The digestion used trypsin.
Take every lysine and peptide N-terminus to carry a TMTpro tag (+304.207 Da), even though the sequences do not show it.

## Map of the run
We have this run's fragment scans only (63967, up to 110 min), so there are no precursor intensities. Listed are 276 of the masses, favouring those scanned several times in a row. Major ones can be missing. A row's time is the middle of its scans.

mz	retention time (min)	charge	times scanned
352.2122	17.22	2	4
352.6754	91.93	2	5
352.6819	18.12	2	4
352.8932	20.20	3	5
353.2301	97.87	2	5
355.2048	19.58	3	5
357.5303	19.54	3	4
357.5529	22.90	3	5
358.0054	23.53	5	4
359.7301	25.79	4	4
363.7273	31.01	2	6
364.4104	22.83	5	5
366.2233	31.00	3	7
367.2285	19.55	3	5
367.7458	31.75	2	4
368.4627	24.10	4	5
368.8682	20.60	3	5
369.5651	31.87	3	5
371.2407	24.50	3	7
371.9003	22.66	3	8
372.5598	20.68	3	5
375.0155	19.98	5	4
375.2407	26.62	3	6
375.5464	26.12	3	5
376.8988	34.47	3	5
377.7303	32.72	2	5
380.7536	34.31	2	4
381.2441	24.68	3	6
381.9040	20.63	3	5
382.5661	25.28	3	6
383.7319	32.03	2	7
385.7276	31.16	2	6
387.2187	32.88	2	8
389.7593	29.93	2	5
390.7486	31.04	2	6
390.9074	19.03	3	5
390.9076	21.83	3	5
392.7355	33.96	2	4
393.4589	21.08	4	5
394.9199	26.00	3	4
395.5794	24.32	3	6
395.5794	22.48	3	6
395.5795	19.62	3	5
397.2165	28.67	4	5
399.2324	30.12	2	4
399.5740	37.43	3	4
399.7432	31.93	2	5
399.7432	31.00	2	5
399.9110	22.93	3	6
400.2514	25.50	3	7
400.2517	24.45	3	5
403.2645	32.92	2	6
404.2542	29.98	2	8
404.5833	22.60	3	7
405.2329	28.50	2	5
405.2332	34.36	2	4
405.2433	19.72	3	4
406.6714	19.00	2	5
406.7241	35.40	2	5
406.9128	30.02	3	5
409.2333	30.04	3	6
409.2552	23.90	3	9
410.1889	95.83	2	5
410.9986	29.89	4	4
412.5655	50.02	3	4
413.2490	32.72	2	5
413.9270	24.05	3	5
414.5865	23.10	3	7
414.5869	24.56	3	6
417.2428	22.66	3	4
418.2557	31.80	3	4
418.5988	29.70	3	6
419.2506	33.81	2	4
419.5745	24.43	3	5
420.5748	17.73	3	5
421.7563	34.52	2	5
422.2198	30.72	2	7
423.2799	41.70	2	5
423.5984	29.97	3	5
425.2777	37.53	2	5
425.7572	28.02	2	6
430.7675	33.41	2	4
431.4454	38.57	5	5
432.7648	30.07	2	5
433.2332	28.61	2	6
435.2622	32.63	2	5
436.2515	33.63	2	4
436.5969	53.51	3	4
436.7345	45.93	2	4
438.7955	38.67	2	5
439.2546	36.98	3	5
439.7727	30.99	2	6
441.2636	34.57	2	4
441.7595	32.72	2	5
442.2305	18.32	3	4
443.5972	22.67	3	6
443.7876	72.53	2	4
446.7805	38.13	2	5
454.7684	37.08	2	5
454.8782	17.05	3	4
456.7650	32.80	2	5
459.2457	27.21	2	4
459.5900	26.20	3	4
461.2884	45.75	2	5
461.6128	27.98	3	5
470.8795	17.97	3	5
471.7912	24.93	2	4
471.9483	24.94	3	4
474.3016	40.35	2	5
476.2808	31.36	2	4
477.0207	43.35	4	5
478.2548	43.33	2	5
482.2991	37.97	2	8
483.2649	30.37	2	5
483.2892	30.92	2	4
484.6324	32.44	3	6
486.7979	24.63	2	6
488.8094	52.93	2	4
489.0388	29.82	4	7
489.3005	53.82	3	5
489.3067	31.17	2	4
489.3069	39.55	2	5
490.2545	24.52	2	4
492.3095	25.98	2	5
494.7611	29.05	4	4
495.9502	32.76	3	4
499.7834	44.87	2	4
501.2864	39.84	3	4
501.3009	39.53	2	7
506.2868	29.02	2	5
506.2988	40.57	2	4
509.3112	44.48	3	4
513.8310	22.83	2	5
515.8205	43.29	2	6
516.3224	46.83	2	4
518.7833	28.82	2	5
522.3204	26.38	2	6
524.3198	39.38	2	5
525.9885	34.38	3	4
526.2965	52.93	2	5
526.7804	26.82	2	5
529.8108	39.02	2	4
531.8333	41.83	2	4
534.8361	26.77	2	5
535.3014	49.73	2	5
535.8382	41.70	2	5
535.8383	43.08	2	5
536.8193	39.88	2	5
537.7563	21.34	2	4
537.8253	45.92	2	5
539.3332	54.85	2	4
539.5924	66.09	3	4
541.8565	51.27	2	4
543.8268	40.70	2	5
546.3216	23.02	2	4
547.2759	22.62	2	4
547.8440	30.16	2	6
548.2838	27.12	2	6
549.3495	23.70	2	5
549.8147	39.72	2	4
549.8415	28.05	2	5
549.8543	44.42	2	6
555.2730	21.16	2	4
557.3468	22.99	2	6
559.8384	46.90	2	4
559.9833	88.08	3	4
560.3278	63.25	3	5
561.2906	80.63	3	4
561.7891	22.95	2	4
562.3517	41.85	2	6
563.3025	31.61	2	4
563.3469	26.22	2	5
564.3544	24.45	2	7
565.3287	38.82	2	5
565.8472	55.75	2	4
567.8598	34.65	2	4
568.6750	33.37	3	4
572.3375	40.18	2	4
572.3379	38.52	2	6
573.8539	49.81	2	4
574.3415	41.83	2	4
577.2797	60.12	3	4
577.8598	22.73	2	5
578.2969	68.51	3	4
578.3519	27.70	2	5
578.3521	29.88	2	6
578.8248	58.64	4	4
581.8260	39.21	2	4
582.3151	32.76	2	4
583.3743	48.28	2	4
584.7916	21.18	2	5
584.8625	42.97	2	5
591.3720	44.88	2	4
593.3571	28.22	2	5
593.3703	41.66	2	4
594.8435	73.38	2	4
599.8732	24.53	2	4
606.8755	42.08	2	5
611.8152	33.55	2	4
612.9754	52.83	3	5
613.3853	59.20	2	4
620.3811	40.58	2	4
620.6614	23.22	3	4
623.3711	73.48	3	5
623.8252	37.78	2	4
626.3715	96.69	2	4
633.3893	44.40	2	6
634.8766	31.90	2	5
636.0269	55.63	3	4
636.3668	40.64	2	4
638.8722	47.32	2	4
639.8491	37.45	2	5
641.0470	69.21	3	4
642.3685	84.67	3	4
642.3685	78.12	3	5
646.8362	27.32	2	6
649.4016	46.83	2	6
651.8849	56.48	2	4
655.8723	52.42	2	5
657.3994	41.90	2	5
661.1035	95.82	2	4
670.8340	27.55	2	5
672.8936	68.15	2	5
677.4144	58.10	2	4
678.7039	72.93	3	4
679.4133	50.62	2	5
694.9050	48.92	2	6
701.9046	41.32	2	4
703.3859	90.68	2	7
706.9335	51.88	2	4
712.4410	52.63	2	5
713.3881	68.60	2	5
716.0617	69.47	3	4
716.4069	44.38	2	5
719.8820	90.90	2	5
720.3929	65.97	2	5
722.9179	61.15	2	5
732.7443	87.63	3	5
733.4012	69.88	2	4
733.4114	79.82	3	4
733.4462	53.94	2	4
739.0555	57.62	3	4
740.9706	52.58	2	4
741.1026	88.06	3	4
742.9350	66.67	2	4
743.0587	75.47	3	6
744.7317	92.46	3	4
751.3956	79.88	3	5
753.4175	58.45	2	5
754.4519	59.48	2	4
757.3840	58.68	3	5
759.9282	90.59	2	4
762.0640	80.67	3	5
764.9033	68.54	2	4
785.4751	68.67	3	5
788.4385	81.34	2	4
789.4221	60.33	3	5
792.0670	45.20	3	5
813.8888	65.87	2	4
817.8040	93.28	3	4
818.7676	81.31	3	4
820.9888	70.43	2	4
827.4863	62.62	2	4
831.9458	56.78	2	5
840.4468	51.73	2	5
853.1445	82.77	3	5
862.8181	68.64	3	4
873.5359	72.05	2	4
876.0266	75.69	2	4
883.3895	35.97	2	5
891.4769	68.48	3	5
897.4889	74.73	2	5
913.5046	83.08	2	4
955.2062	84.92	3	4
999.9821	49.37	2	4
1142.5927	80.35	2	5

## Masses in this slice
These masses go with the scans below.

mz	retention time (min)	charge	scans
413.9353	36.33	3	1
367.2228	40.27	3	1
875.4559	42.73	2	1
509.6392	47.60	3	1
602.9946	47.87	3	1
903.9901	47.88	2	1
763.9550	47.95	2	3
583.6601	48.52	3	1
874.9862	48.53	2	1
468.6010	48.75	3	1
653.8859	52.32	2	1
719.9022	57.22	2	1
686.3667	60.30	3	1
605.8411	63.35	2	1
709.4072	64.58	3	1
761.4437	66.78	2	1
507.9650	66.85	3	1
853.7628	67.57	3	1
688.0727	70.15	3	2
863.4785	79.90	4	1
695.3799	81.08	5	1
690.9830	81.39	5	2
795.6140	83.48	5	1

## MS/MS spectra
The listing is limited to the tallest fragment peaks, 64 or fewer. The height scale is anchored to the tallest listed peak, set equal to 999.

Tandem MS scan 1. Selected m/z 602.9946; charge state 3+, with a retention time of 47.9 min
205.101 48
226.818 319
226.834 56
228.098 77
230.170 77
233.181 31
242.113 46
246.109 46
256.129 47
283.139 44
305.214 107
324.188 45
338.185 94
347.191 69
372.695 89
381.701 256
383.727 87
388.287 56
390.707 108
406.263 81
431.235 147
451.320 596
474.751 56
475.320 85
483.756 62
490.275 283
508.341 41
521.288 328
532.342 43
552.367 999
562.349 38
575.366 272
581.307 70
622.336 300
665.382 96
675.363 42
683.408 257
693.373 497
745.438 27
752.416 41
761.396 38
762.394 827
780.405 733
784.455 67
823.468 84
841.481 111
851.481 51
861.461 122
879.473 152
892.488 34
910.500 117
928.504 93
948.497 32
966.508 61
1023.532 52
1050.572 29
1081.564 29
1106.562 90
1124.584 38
Peptide candidates:
1) TDTASVSGTMTK | 99%
Explained peaks: y2+ at 552.367, b5-H2O+ at 762.394, b5+ at 780.405, y1+ at 451.320, b4+ at 693.373, b2+ at 521.288, b3+ at 622.336, y3+ at 683.408, b6+ at 879.473, b6-H2O+ at 861.461, y6-H2O+ at 910.500, y5+ at 841.481, intact tag at 305.214, a4+ at 665.382, y6+ at 928.504, b9-H2O+ at 1106.562, y4-H2O++ at 383.727, y5-H2O+ at 823.468, b1+ at 406.263, internal SGT-H2O at 228.098, y4+ at 784.455, b7+ at 966.508, b8+ at 1023.532, a6+ at 851.481, internal SGT at 246.109, b4-H2O+ at 675.363, b9+ at 1124.584, b7-H2O+ at 948.497

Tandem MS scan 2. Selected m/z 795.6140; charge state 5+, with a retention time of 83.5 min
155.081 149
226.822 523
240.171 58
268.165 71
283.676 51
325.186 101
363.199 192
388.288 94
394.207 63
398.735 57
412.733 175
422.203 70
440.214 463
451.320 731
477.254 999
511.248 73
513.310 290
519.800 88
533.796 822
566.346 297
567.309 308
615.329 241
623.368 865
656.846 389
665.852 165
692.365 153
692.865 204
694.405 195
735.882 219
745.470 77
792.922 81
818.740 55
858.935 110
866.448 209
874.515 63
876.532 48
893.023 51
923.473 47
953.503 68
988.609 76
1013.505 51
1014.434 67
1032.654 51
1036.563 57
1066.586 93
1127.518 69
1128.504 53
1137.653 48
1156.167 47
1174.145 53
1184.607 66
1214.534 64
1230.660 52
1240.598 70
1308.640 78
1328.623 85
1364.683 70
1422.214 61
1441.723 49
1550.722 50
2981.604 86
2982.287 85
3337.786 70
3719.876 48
Peptide candidates:
1) AHPDVELYTASIDQGLNEHGYIIPGLGDAGDK | 99%
Explained peaks: b6++ at 477.254, y3+ at 623.368, b7++ at 533.796, y1+ at 451.320, internal PGLGD at 440.214, b9-H2O++ at 656.846, y9++ at 567.309, y2+ at 566.346, b2+ at 513.310, b8++ at 615.329, b11-H2O++ at 735.882, y6+ at 866.448, b10-H2O++ iso1 at 692.865, y4+ at 694.405, b4++ at 363.199, b5++ at 412.733, b9++ at 665.852, b10-H2O++ at 692.365, internal PG at 155.081, b13++ at 858.935, internal PGLG at 325.186, b7+ at 1066.586, internal PGLGDA at 511.248, internal IPG at 268.165, b22++ at 1364.683, b6+ at 953.503, y8+ at 1036.563, y2++ at 283.676

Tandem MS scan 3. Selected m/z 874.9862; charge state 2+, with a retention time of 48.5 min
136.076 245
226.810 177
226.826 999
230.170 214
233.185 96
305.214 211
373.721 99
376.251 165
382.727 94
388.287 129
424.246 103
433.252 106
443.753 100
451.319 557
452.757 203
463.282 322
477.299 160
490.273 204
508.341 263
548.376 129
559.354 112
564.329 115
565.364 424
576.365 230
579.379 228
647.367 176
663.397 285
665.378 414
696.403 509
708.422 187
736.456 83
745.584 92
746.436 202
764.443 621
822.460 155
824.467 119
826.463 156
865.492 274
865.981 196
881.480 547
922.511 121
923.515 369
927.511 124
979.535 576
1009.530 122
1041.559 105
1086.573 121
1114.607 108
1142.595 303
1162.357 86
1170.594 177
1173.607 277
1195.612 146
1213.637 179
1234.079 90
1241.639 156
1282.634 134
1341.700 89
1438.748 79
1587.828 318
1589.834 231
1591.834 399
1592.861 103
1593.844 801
Peptide candidates:
1) GTISYTNEAGK | 99%
Explained peaks: y1+ at 451.319, y6+ at 923.515, b2+ at 463.282, a8+ at 1142.595, b4+ at 663.397, y8+ at 1173.607, y2+ at 508.341, Y immonium at 136.076, b3+ at 576.365, y3+ at 579.379, intact tag at 305.214, precursor-H2O++ at 865.981, y4+ at 708.422, a9+ at 1213.637, b8+ at 1170.594, b5+ at 826.463, b9+ at 1241.639, y5+ at 822.460, a3+ at 548.376, b6+ at 927.511, y7+ at 1086.573, b7+ at 1041.559

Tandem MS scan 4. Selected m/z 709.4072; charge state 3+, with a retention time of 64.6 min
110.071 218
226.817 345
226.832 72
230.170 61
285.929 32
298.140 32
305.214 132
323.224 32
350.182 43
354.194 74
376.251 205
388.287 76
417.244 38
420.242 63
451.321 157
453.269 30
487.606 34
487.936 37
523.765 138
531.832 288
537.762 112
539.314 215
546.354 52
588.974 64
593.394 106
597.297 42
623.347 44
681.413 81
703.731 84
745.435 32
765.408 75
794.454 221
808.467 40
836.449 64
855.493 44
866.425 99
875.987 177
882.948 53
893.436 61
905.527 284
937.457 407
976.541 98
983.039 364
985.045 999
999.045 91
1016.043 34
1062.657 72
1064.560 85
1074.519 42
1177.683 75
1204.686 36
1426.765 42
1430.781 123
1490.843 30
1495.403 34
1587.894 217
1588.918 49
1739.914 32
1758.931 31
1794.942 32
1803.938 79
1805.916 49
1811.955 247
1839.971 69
Peptide candidates:
1) AYPEALDNVKLER | 99%
Explained peaks: y6++ at 531.832, y11++ at 794.454, y11+ at 1587.894, b2+ at 539.314, b1+ at 376.251, y12++ at 875.987, intact tag at 305.214, b7+ at 1064.560, precursor-NH3+++ at 703.731, y9++ at 681.413, b4+ at 765.408, y7+ at 1177.683, y6+ at 1062.657, b5+ at 836.449, b10++ at 855.493, y3+ at 417.244, internal PEA at 298.140, y10+ at 1490.843

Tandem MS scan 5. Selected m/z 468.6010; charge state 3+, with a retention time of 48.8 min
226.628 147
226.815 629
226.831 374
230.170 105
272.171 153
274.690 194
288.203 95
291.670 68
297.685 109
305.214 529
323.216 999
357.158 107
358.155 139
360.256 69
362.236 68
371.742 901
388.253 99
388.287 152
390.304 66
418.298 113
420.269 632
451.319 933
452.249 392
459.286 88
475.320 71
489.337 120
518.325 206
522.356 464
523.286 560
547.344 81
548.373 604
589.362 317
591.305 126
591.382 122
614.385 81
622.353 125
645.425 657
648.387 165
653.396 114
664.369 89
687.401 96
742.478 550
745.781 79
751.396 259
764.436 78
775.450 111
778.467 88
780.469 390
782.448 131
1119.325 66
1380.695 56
Peptide candidates:
1) M[Oxidation]AVEMAK | 99%
Explained peaks: y1+ at 451.319, b2+ at 523.286, intact tag at 305.214, y2+ at 522.356, b1+ at 452.249, b4+ at 751.396, b3+ at 622.353, y3+ at 653.396, b4-CH4SO+ at 687.401, b2-CH4SO+ at 459.286

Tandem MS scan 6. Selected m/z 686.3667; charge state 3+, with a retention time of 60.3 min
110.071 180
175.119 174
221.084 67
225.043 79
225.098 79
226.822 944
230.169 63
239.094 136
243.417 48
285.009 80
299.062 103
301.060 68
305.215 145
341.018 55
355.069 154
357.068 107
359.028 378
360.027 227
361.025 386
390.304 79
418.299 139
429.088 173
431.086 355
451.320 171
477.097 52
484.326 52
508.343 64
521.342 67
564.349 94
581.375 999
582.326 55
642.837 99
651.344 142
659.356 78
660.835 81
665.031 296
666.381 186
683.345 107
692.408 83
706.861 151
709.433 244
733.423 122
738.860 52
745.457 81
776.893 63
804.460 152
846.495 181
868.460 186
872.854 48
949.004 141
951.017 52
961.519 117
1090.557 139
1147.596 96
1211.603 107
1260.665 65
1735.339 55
Peptide candidates:
1) IM[Oxidation]TMAVEDHQPPLVR | 98%
Explained peaks: y5+ at 581.375, precursor-CH4SO+++ at 665.031, y6+ at 709.433, b5+ at 868.460, b3+ at 666.381, y7+ at 846.495, H immonium at 110.071, y1+ at 175.119, b5-CH4SO+ at 804.460, intact tag at 305.215, y9+ at 1090.557, b1+ at 418.299, b4-CH4SO+ at 733.423, y8+ at 961.519, b8+ at 1211.603, b8-CH4SO+ at 1147.596, y5-NH3+ at 564.349, y6-NH3+ at 692.408, a1+ at 390.304, y11+ at 1260.665, b10++ at 738.860, y4+ at 484.326

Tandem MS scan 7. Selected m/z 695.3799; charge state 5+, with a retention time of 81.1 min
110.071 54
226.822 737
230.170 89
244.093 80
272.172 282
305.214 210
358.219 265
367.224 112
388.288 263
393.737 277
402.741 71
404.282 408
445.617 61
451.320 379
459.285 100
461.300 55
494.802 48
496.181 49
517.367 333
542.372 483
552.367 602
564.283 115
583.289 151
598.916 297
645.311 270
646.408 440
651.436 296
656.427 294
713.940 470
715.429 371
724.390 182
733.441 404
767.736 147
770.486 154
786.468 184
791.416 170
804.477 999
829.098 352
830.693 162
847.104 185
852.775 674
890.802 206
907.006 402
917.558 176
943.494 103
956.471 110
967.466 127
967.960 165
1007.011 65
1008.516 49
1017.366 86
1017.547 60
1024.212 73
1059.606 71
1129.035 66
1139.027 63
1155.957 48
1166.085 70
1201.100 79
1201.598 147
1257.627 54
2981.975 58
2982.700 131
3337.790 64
Peptide candidates:
1) VLESAIANAEHNDGADIDDLKVTK plus a sodium ion in place of a proton (+21.982 Da), site not determined | 90%
Explained peaks: b5+ at 804.477, y18+++ at 852.775, y2+ at 552.367, y4++ at 542.372, y7++ at 713.940, b3+ at 646.408, b1+ at 404.282, b4+ at 733.441, y1+ at 451.320, b4-H2O+ at 715.429, y17+++ at 829.098, b2+ at 517.367, y5++ at 598.916, y3+ at 651.436, y6++ at 656.427, intact tag at 305.214, b5-H2O+ at 786.468, y14+++ at 724.390, b6+ at 917.558, b16++ iso1 at 967.960, y8++ at 770.486, b16++ at 967.466, internal GAD at 244.093, b19++ at 1139.027, y13++ at 1017.547, H immonium at 110.071

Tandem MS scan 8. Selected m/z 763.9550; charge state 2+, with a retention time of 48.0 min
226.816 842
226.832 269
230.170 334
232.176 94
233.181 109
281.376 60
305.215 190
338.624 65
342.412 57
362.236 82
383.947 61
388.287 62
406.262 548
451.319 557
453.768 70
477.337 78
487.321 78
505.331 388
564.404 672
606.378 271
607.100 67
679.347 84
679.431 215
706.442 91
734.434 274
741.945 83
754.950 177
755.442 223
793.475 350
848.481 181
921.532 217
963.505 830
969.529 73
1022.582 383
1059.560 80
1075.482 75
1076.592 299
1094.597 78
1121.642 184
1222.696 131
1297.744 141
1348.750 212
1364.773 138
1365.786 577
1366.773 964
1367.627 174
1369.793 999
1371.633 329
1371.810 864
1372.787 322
Peptide candidates:
1) TVTQNDLK | 99%
Explained peaks: b6+ at 963.505, y2+ at 564.404, y1+ at 451.319, b1+ at 406.262, b2+ at 505.331, y6+ at 1022.582, y4+ at 793.475, b7+ at 1076.592, b4+ at 734.434, b3+ at 606.378, precursor-NH3++ at 755.442, y5+ at 921.532, y3+ at 679.431, intact tag at 305.215, y7+ at 1121.642, b5+ at 848.481, precursor-H2O++ at 754.950, a4+ at 706.442, b7-NH3+ at 1059.560, a2+ at 477.337, b2-H2O+ at 487.321

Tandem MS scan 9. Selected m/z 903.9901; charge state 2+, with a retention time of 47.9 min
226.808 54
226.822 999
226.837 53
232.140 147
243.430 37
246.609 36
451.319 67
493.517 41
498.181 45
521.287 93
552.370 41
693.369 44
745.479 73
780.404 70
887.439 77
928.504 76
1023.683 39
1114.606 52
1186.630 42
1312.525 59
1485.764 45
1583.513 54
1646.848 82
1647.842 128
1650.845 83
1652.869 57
The same neutral mass as scan 1, at another charge and at about the same time. The peaks in common include scan 1's b2+, b4+, b5+, y1+, y2+ and y6+.
Peptide candidates:
1) TDTASVSGTMTK | 99%
Explained peaks: b2+ at 521.287, y6+ at 928.504, b5+ at 780.404, y1+ at 451.319, y8+ at 1114.606, b4+ at 693.369, y2+ at 552.370

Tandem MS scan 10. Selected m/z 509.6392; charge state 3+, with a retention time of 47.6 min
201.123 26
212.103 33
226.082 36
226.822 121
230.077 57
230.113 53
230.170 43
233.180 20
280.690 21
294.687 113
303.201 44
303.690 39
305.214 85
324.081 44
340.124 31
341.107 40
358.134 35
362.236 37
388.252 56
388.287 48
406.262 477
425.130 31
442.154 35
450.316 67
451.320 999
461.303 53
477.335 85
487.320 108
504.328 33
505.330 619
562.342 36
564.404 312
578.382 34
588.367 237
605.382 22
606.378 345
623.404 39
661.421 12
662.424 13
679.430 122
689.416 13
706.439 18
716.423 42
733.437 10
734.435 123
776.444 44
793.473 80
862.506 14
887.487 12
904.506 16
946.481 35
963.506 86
The same neutral mass as scan 8, in a different charge state and at about the same time. Recurring here: that scan's b2+, b3+, b4+, b6+, y1+, y2+, y3+ and y4+.
Peptide candidates:
1) TVTQNDLK | 99%
Explained peaks: y1+ at 451.320, b2+ at 505.330, b1+ at 406.262, b3+ at 606.378, y2+ at 564.404, b3-H2O+ at 588.367, b4+ at 734.435, y3+ at 679.430, b2-H2O+ at 487.320, b6+ at 963.506, intact tag at 305.214, a2+ at 477.335, y4+ at 793.473, internal ND at 230.077, internal TQ at 230.113, y4-NH3+ at 776.444, b4-H2O+ at 716.423, b6-NH3+ at 946.481, internal QND at 358.134, a3+ at 578.382, internal TQ-H2O at 212.103, internal VT at 201.123, a4+ at 706.439, y5-NH3+ at 904.506, y3-H2O+ at 661.421

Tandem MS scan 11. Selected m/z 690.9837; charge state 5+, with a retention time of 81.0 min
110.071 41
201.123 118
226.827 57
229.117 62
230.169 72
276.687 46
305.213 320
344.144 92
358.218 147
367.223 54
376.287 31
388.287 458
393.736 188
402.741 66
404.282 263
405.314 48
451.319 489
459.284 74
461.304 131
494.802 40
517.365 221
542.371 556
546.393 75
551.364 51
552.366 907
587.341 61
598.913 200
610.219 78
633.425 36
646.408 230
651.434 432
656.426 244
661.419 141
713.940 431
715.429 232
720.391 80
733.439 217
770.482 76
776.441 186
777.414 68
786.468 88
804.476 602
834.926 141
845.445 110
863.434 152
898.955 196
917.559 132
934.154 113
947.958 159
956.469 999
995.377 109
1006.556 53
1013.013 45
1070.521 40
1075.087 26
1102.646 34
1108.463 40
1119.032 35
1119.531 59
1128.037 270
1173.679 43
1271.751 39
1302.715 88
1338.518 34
Compared with scan 7, this peptide measures about 21.98 Da lighter. The peaks in common include scan 7's y1+, y2+, y3+, y4++, y5++, y6++, y7++ and y8++. Moved by the same mass, divided by the ion's charge: that scan's b16++ to 956.469, b19++ to 1128.037, y13++ to 1006.556, y18+++ to 845.445.
Peptide candidates:
1) VLESAIANAEHNDGADIDDLKVTK | 99%
Explained peaks: b16++ at 956.469, y2+ at 552.366, b5+ at 804.476, y4++ at 542.371, y1+ at 451.319, y3+ at 651.434, y7++ at 713.940, intact tag at 305.213, b19++ at 1128.037, b1+ at 404.282, y6++ at 656.426, b4-H2O+ at 715.429, b3+ at 646.408, b2+ at 517.365, b4+ at 733.439, y5++ at 598.913, b15++ at 898.955, internal DDLK at 776.441, b16-NH3++ at 947.958, b14++ at 863.434, b13++ at 834.926, internal DLK at 661.419, b6+ at 917.559, internal VT at 201.123, b21+++ at 934.154, y18+++ at 845.445, internal DID at 344.144, b5-H2O+ at 786.468, b10+ at 1302.715, b11++ at 720.391, y8++ at 770.482, internal LK at 546.393, b12++ at 777.414, internal DI at 229.117, b19-NH3++ at 1119.531, y13++ at 1006.556, y2++ at 276.687, b17++ at 1013.013, b9+ at 1173.679, H immonium at 110.071, b18++ at 1070.521, y3-H2O+ at 633.425, b19-H2O++ at 1119.032, b8+ at 1102.646, a1+ at 376.287, y14++ at 1075.087

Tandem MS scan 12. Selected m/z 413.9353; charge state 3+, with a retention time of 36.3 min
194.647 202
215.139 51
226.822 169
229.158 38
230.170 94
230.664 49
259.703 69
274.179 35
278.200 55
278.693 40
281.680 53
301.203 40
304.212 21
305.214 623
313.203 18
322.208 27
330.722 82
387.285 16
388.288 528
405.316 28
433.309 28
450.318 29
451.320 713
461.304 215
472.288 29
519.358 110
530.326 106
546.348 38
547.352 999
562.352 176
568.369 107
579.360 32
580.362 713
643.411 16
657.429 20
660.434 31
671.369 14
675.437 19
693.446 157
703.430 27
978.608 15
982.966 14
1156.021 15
Peptide candidates: unidentified

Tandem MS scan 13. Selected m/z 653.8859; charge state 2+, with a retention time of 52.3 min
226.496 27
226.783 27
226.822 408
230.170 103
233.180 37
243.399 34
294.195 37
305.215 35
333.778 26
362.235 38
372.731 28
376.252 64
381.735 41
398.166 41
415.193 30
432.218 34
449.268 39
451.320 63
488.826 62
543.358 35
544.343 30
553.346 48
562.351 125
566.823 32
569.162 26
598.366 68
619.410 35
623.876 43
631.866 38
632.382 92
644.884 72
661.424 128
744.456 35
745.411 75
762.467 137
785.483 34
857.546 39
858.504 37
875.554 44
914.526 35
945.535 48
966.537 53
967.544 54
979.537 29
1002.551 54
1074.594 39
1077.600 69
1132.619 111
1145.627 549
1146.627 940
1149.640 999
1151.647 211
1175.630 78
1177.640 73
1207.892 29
Peptide candidates:
1) GSLVTIQER | 99%
Explained peaks: b5+ at 762.467, b4+ at 661.424, b3+ at 562.351, precursor-H2O++ at 644.884, y8+ at 945.535, b6+ at 875.554, b6-H2O+ at 857.546, b2+ at 449.268, b1+ at 362.235, y7+ at 858.504, intact tag at 305.215, b5-H2O+ at 744.456, y3+ at 432.218, b3-H2O+ at 544.343, y3-NH3+ at 415.193

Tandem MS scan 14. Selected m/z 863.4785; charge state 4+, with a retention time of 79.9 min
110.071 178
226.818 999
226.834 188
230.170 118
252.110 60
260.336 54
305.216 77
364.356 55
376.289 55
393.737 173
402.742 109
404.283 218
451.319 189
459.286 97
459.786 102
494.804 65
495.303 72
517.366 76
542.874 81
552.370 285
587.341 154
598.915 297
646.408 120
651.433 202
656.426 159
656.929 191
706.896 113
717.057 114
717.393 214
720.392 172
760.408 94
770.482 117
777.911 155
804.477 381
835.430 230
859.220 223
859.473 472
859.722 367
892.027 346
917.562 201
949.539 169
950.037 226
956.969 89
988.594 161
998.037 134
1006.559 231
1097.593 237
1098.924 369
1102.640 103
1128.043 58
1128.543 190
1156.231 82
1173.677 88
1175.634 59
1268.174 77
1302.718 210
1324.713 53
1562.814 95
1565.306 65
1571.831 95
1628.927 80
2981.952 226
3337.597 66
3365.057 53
Same neutral mass as scan 11, in a different charge state. Shared peaks include scan 11's b19++, y1+, y2+, y3+, y5++, y6++, y8++ and y13++.
Peptide candidates:
1) VLESAIANAEHNDGADIDDLKVTK | 99%
Explained peaks: precursor-NH3++++ iso1 at 859.473, b5+ at 804.477, precursor-NH3++++ iso2 at 859.722, y11++ at 892.027, y5++ at 598.915, y2+ at 552.370, y13++ at 1006.559, y12++ iso1 at 950.037, precursor-NH3++++ at 859.220, b1+ at 404.283, y14+++ iso1 at 717.393, b10+ at 1302.718, y3+ at 651.433, b6+ at 917.562, y6++ iso1 at 656.929, y1+ at 451.319, H immonium at 110.071, b11++ at 720.392, y12++ at 949.539, b7+ at 988.594, y6++ at 656.426, y13-NH3++ at 998.037, b3+ at 646.408, y8++ at 770.482, y14+++ at 717.057, b8+ at 1102.640, b9+ at 1173.677, intact tag at 305.216, b2+ at 517.366, internal HN at 252.110, b19++ at 1128.043, a1+ at 376.289

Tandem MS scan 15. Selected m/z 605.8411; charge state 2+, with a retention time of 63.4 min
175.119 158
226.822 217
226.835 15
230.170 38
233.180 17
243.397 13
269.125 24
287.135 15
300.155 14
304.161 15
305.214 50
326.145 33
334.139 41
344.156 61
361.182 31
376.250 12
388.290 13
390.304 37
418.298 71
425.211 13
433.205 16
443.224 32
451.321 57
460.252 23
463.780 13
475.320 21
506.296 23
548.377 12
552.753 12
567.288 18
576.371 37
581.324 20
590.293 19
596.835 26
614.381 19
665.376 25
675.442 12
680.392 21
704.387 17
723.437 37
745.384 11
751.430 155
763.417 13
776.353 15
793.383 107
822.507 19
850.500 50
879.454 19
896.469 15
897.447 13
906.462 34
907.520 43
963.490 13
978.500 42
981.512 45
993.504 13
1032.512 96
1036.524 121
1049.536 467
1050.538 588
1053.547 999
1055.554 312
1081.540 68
Peptide candidates:
1) LGEFVGER | 99%
Explained peaks: y1+ at 175.119, b4+ at 751.430, y7+ at 793.383, b1+ at 418.298, y3-NH3+ at 344.156, intact tag at 305.214, b5+ at 850.500, b6+ at 907.520, a1+ at 390.304, a4+ at 723.437, a3+ at 576.371, y4-NH3+ at 443.224, y3+ at 361.182, precursor-H2O++ at 596.835, y4+ at 460.252, b2+ at 475.320, y5-NH3+ at 590.293, a5+ at 822.507, y2+ at 304.161, y7-NH3+ at 776.353, y2-NH3+ at 287.135

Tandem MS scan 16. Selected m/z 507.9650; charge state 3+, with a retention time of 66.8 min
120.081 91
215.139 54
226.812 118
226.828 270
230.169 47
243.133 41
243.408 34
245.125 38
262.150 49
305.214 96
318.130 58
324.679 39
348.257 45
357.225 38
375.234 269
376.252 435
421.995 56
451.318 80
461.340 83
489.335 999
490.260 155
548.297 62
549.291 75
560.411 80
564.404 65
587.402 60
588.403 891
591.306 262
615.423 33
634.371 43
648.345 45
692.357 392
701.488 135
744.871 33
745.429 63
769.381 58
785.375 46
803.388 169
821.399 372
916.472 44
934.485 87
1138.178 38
Peptide candidates:
1) AIVIETTDLSR | 99%
Explained peaks: b2+ at 489.335, b3+ at 588.403, b1+ at 376.252, y6+ at 692.357, y7+ at 821.399, y3+ at 375.234, y5+ at 591.306, y7-H2O+ at 803.388, y4+ at 490.260, b4+ at 701.488, intact tag at 305.214, y8+ at 934.485, a2+ at 461.340, a3+ at 560.411, internal TTD at 318.130, internal IE-CO at 215.139, y2+ at 262.150, a1+ at 348.257, y8-H2O+ at 916.472, internal IE at 243.133, y2-NH3+ at 245.125, y3-H2O+ at 357.225

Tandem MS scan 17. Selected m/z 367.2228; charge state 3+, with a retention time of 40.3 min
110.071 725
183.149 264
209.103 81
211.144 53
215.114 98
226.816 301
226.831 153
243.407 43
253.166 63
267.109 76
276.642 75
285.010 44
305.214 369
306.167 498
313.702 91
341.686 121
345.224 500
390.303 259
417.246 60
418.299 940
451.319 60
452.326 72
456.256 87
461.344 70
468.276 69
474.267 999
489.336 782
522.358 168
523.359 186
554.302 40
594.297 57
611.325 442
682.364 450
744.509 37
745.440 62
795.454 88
Peptide candidates:
1) LAHELRG | 75%
2) other | 25%
Explained peaks: y4+ at 474.267, b1+ at 418.299, b2+ at 489.336, H immonium at 110.071, y3+ at 345.224, y5++ at 306.167, y6+ at 682.364, y5+ at 611.325, intact tag at 305.214, a1+ at 390.303, y6++ at 341.686, y2-NH3+ at 215.114, b3++ at 313.702, y4-H2O+ at 456.256, internal AH at 209.103, internal HE at 267.109, a2+ at 461.344, y5-NH3+ at 594.297

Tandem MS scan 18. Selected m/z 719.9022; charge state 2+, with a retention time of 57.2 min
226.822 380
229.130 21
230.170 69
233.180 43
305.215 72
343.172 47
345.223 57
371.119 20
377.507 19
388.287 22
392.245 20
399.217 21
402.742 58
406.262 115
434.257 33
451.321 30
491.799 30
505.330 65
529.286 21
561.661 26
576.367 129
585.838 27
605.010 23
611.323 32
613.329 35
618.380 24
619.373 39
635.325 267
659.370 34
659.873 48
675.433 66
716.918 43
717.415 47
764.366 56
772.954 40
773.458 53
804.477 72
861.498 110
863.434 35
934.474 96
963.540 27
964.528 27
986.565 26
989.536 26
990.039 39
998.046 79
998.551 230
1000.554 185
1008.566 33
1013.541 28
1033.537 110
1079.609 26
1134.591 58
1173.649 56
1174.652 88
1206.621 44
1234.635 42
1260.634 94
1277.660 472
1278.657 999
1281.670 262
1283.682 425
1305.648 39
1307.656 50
Peptide candidates:
1) TVAVEGFANAR | 99%
Explained peaks: y6+ at 635.325, b3+ at 576.367, b1+ at 406.262, y10+ at 1033.537, b6+ at 861.498, y9+ at 934.474, intact tag at 305.215, b5+ at 804.477, b4+ at 675.433, b2+ at 505.330, y7+ at 764.366, y3-NH3+ at 343.172, y8+ at 863.434, b7+ at 1008.566, b8+ at 1079.609, y2-NH3+ at 229.130

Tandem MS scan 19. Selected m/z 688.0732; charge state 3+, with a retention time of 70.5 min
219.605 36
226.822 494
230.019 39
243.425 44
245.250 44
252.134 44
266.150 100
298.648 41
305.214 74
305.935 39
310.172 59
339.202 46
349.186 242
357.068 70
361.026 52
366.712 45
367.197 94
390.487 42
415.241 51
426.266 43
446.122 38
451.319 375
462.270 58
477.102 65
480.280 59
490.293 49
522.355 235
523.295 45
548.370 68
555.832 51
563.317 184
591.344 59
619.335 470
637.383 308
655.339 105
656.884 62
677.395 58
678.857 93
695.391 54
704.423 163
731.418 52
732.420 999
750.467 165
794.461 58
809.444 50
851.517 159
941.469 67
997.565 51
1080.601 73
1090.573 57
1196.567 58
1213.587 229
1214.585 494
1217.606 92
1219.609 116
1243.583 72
Peptide candidates:
1) GQEIPPATITLDAK | 99%
Explained peaks: b4+ at 732.420, b3+ at 619.335, y1+ at 451.319, y3+ at 637.383, y2+ at 522.355, y4+ at 750.467, a4+ at 704.423, y5+ at 851.517, internal PPA at 266.150, internal PPAT at 367.197, intact tag at 305.214, b8-H2O+ at 1080.601, internal PPATI at 480.280, a3+ at 591.344, b7+ at 997.565, b2+ at 490.293

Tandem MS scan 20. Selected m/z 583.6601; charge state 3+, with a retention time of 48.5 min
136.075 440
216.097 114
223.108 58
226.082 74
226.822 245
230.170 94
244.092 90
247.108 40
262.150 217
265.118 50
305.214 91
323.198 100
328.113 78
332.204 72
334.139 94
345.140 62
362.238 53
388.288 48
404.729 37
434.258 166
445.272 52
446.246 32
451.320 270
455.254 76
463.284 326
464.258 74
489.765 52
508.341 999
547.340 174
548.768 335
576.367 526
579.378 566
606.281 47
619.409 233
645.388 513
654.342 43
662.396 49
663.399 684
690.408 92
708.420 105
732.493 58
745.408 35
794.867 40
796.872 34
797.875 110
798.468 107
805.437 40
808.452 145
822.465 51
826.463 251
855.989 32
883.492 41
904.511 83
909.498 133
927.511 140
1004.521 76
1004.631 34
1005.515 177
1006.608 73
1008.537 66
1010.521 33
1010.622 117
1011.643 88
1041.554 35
The same neutral mass as scan 3, at another charge and at about the same time. Shared peaks include scan 3's b5+, b6+, b7+, y1+, y2+, y3+, y4+ and y5+.
Peptide candidates:
1) GTISYTNEAGK | 99%
Explained peaks: y2+ at 508.341, b4+ at 663.399, y3+ at 579.378, b3+ at 576.367, b4-H2O+ at 645.388, Y immonium at 136.075, b2+ at 463.284, y1+ at 451.320, b5+ at 826.463, b5-H2O+ at 808.452, b6+ at 927.511, b6-H2O+ at 909.498, internal TN at 216.097, a5+ at 798.468, y4+ at 708.420, y4-H2O+ at 690.408, intact tag at 305.214, internal NE at 244.092, internal NE-H2O at 226.082, internal TNE at 345.140, b1+ at 362.238, b2-H2O+ at 445.272, y5+ at 822.465, internal YT at 265.118, internal YT-H2O at 247.108, y5-NH3+ at 805.437, b7+ at 1041.554

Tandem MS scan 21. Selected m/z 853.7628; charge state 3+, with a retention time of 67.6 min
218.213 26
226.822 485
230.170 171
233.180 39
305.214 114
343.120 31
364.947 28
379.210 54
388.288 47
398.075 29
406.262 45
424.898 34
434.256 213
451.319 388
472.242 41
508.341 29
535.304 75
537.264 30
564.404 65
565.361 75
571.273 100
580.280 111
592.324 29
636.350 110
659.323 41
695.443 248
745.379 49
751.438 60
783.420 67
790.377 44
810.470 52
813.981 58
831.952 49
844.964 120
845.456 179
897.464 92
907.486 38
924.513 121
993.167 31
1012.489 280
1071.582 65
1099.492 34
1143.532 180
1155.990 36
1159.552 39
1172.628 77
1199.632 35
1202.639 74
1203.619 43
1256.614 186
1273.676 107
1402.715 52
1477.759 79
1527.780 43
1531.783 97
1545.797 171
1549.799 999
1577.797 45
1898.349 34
Peptide candidates:
1) HTVDADESWYQTAWNK | 90%
Explained peaks: y1+ at 451.319, intact tag at 305.214, b8++ at 580.280, b8-H2O++ at 571.273, y2+ at 565.361, y3+ at 751.438, b4++ at 379.210, b6++ at 472.242, b8+ at 1159.552

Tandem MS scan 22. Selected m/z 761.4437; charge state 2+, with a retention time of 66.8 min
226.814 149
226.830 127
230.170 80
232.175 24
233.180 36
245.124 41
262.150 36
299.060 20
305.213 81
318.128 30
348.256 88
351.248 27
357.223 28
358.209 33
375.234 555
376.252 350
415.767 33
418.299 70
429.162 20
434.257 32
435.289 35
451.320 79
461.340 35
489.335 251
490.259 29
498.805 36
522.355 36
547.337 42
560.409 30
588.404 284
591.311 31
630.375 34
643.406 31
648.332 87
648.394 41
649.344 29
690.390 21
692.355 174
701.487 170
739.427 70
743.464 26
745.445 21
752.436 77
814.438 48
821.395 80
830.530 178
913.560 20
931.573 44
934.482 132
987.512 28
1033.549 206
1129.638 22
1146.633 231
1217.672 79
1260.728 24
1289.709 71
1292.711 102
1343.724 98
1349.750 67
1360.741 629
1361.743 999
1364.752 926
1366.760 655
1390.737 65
Same neutral mass as scan 16, in a different charge state and at about the same time. Recurring here: that scan's b4+, y2+, y3+, y4+, y5+, y6+, y7+ and y8+.
Peptide candidates:
1) AIVIETTDLSR | 99%
Explained peaks: y3+ at 375.234, b1+ at 376.252, b3+ at 588.404, b2+ at 489.335, y10+ at 1146.633, y9+ at 1033.549, b5+ at 830.530, y6+ at 692.355, b4+ at 701.487, y8+ at 934.482, a1+ at 348.256, intact tag at 305.213, y7+ at 821.395, precursor-H2O++ at 752.436, b6+ at 931.573, y2-NH3+ at 245.124, y2+ at 262.150, a2+ at 461.340, y3-NH3+ at 358.209, y5+ at 591.311, internal TTD at 318.128, a3+ at 560.409, y4+ at 490.259, y3-H2O+ at 357.223, b9+ at 1260.728, b8-H2O+ at 1129.638, b6-H2O+ at 913.560

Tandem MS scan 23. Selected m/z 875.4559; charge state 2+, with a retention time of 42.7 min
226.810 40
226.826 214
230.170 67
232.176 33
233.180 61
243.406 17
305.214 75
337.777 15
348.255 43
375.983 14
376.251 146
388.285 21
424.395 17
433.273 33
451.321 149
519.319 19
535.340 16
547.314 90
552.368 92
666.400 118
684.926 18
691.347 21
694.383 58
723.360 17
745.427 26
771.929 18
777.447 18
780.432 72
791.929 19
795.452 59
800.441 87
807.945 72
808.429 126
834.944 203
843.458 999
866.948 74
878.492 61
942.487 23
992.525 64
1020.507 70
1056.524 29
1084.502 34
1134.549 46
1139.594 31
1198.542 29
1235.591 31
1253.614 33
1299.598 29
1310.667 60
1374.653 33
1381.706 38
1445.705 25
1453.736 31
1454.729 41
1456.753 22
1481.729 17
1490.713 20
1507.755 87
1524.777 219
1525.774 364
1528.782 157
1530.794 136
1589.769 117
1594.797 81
Peptide candidates:
1) AGNFNM[Oxidation]ENTK | 99%
Explained peaks: precursor-CH4SO++ at 843.458, y1+ at 451.321, b1+ at 376.251, b5+ at 808.429, y2+ at 552.368, b3+ at 547.314, intact tag at 305.214, precursor-NH3++ at 866.948, a5+ at 780.432, b7-CH4SO+ at 1020.507, y6-CH4SO+ at 992.525, y5-CH4SO+ at 878.492, y9-CH4SO+ at 1310.667, y4+ at 795.452, b4+ at 694.383, b8-CH4SO+ at 1134.549, a1+ at 348.255, b7+ at 1084.502, y9+ at 1374.653, b2+ at 433.273, y7-CH4SO+ at 1139.594, b9-CH4SO+ at 1235.591, y6+ at 1056.524, b8+ at 1198.542, b9+ at 1299.598, y5+ at 942.487, a3+ at 519.319, y4-H2O+ at 777.447, y2-NH3+ at 535.340

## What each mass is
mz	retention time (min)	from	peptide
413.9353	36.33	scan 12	unassigned
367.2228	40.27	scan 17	LAHELRG (uncertain)
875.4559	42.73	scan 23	AGNFNM[Oxidation]ENTK
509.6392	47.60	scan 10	TVTQNDLK
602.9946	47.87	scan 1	TDTASVSGTMTK
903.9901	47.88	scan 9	TDTASVSGTMTK
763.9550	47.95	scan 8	TVTQNDLK
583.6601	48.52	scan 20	GTISYTNEAGK
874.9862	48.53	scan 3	GTISYTNEAGK
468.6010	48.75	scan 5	M[Oxidation]AVEMAK
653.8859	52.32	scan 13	GSLVTIQER
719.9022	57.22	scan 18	TVAVEGFANAR
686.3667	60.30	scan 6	IM[Oxidation]TMAVEDHQPPLVR
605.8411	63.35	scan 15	LGEFVGER
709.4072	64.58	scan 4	AYPEALDNVKLER
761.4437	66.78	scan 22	AIVIETTDLSR
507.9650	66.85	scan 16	AIVIETTDLSR
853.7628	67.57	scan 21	HTVDADESWYQTAWNK
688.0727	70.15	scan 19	GQEIPPATITLDAK
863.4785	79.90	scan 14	VLESAIANAEHNDGADIDDLKVTK
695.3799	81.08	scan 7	VLESAIANAEHNDGADIDDLKVTK + a sodium ion in place of a proton (+21.982 Da) (site open)
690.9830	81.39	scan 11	VLESAIANAEHNDGADIDDLKVTK
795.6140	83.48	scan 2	AHPDVELYTASIDQGLNEHGYIIPGLGDAGDK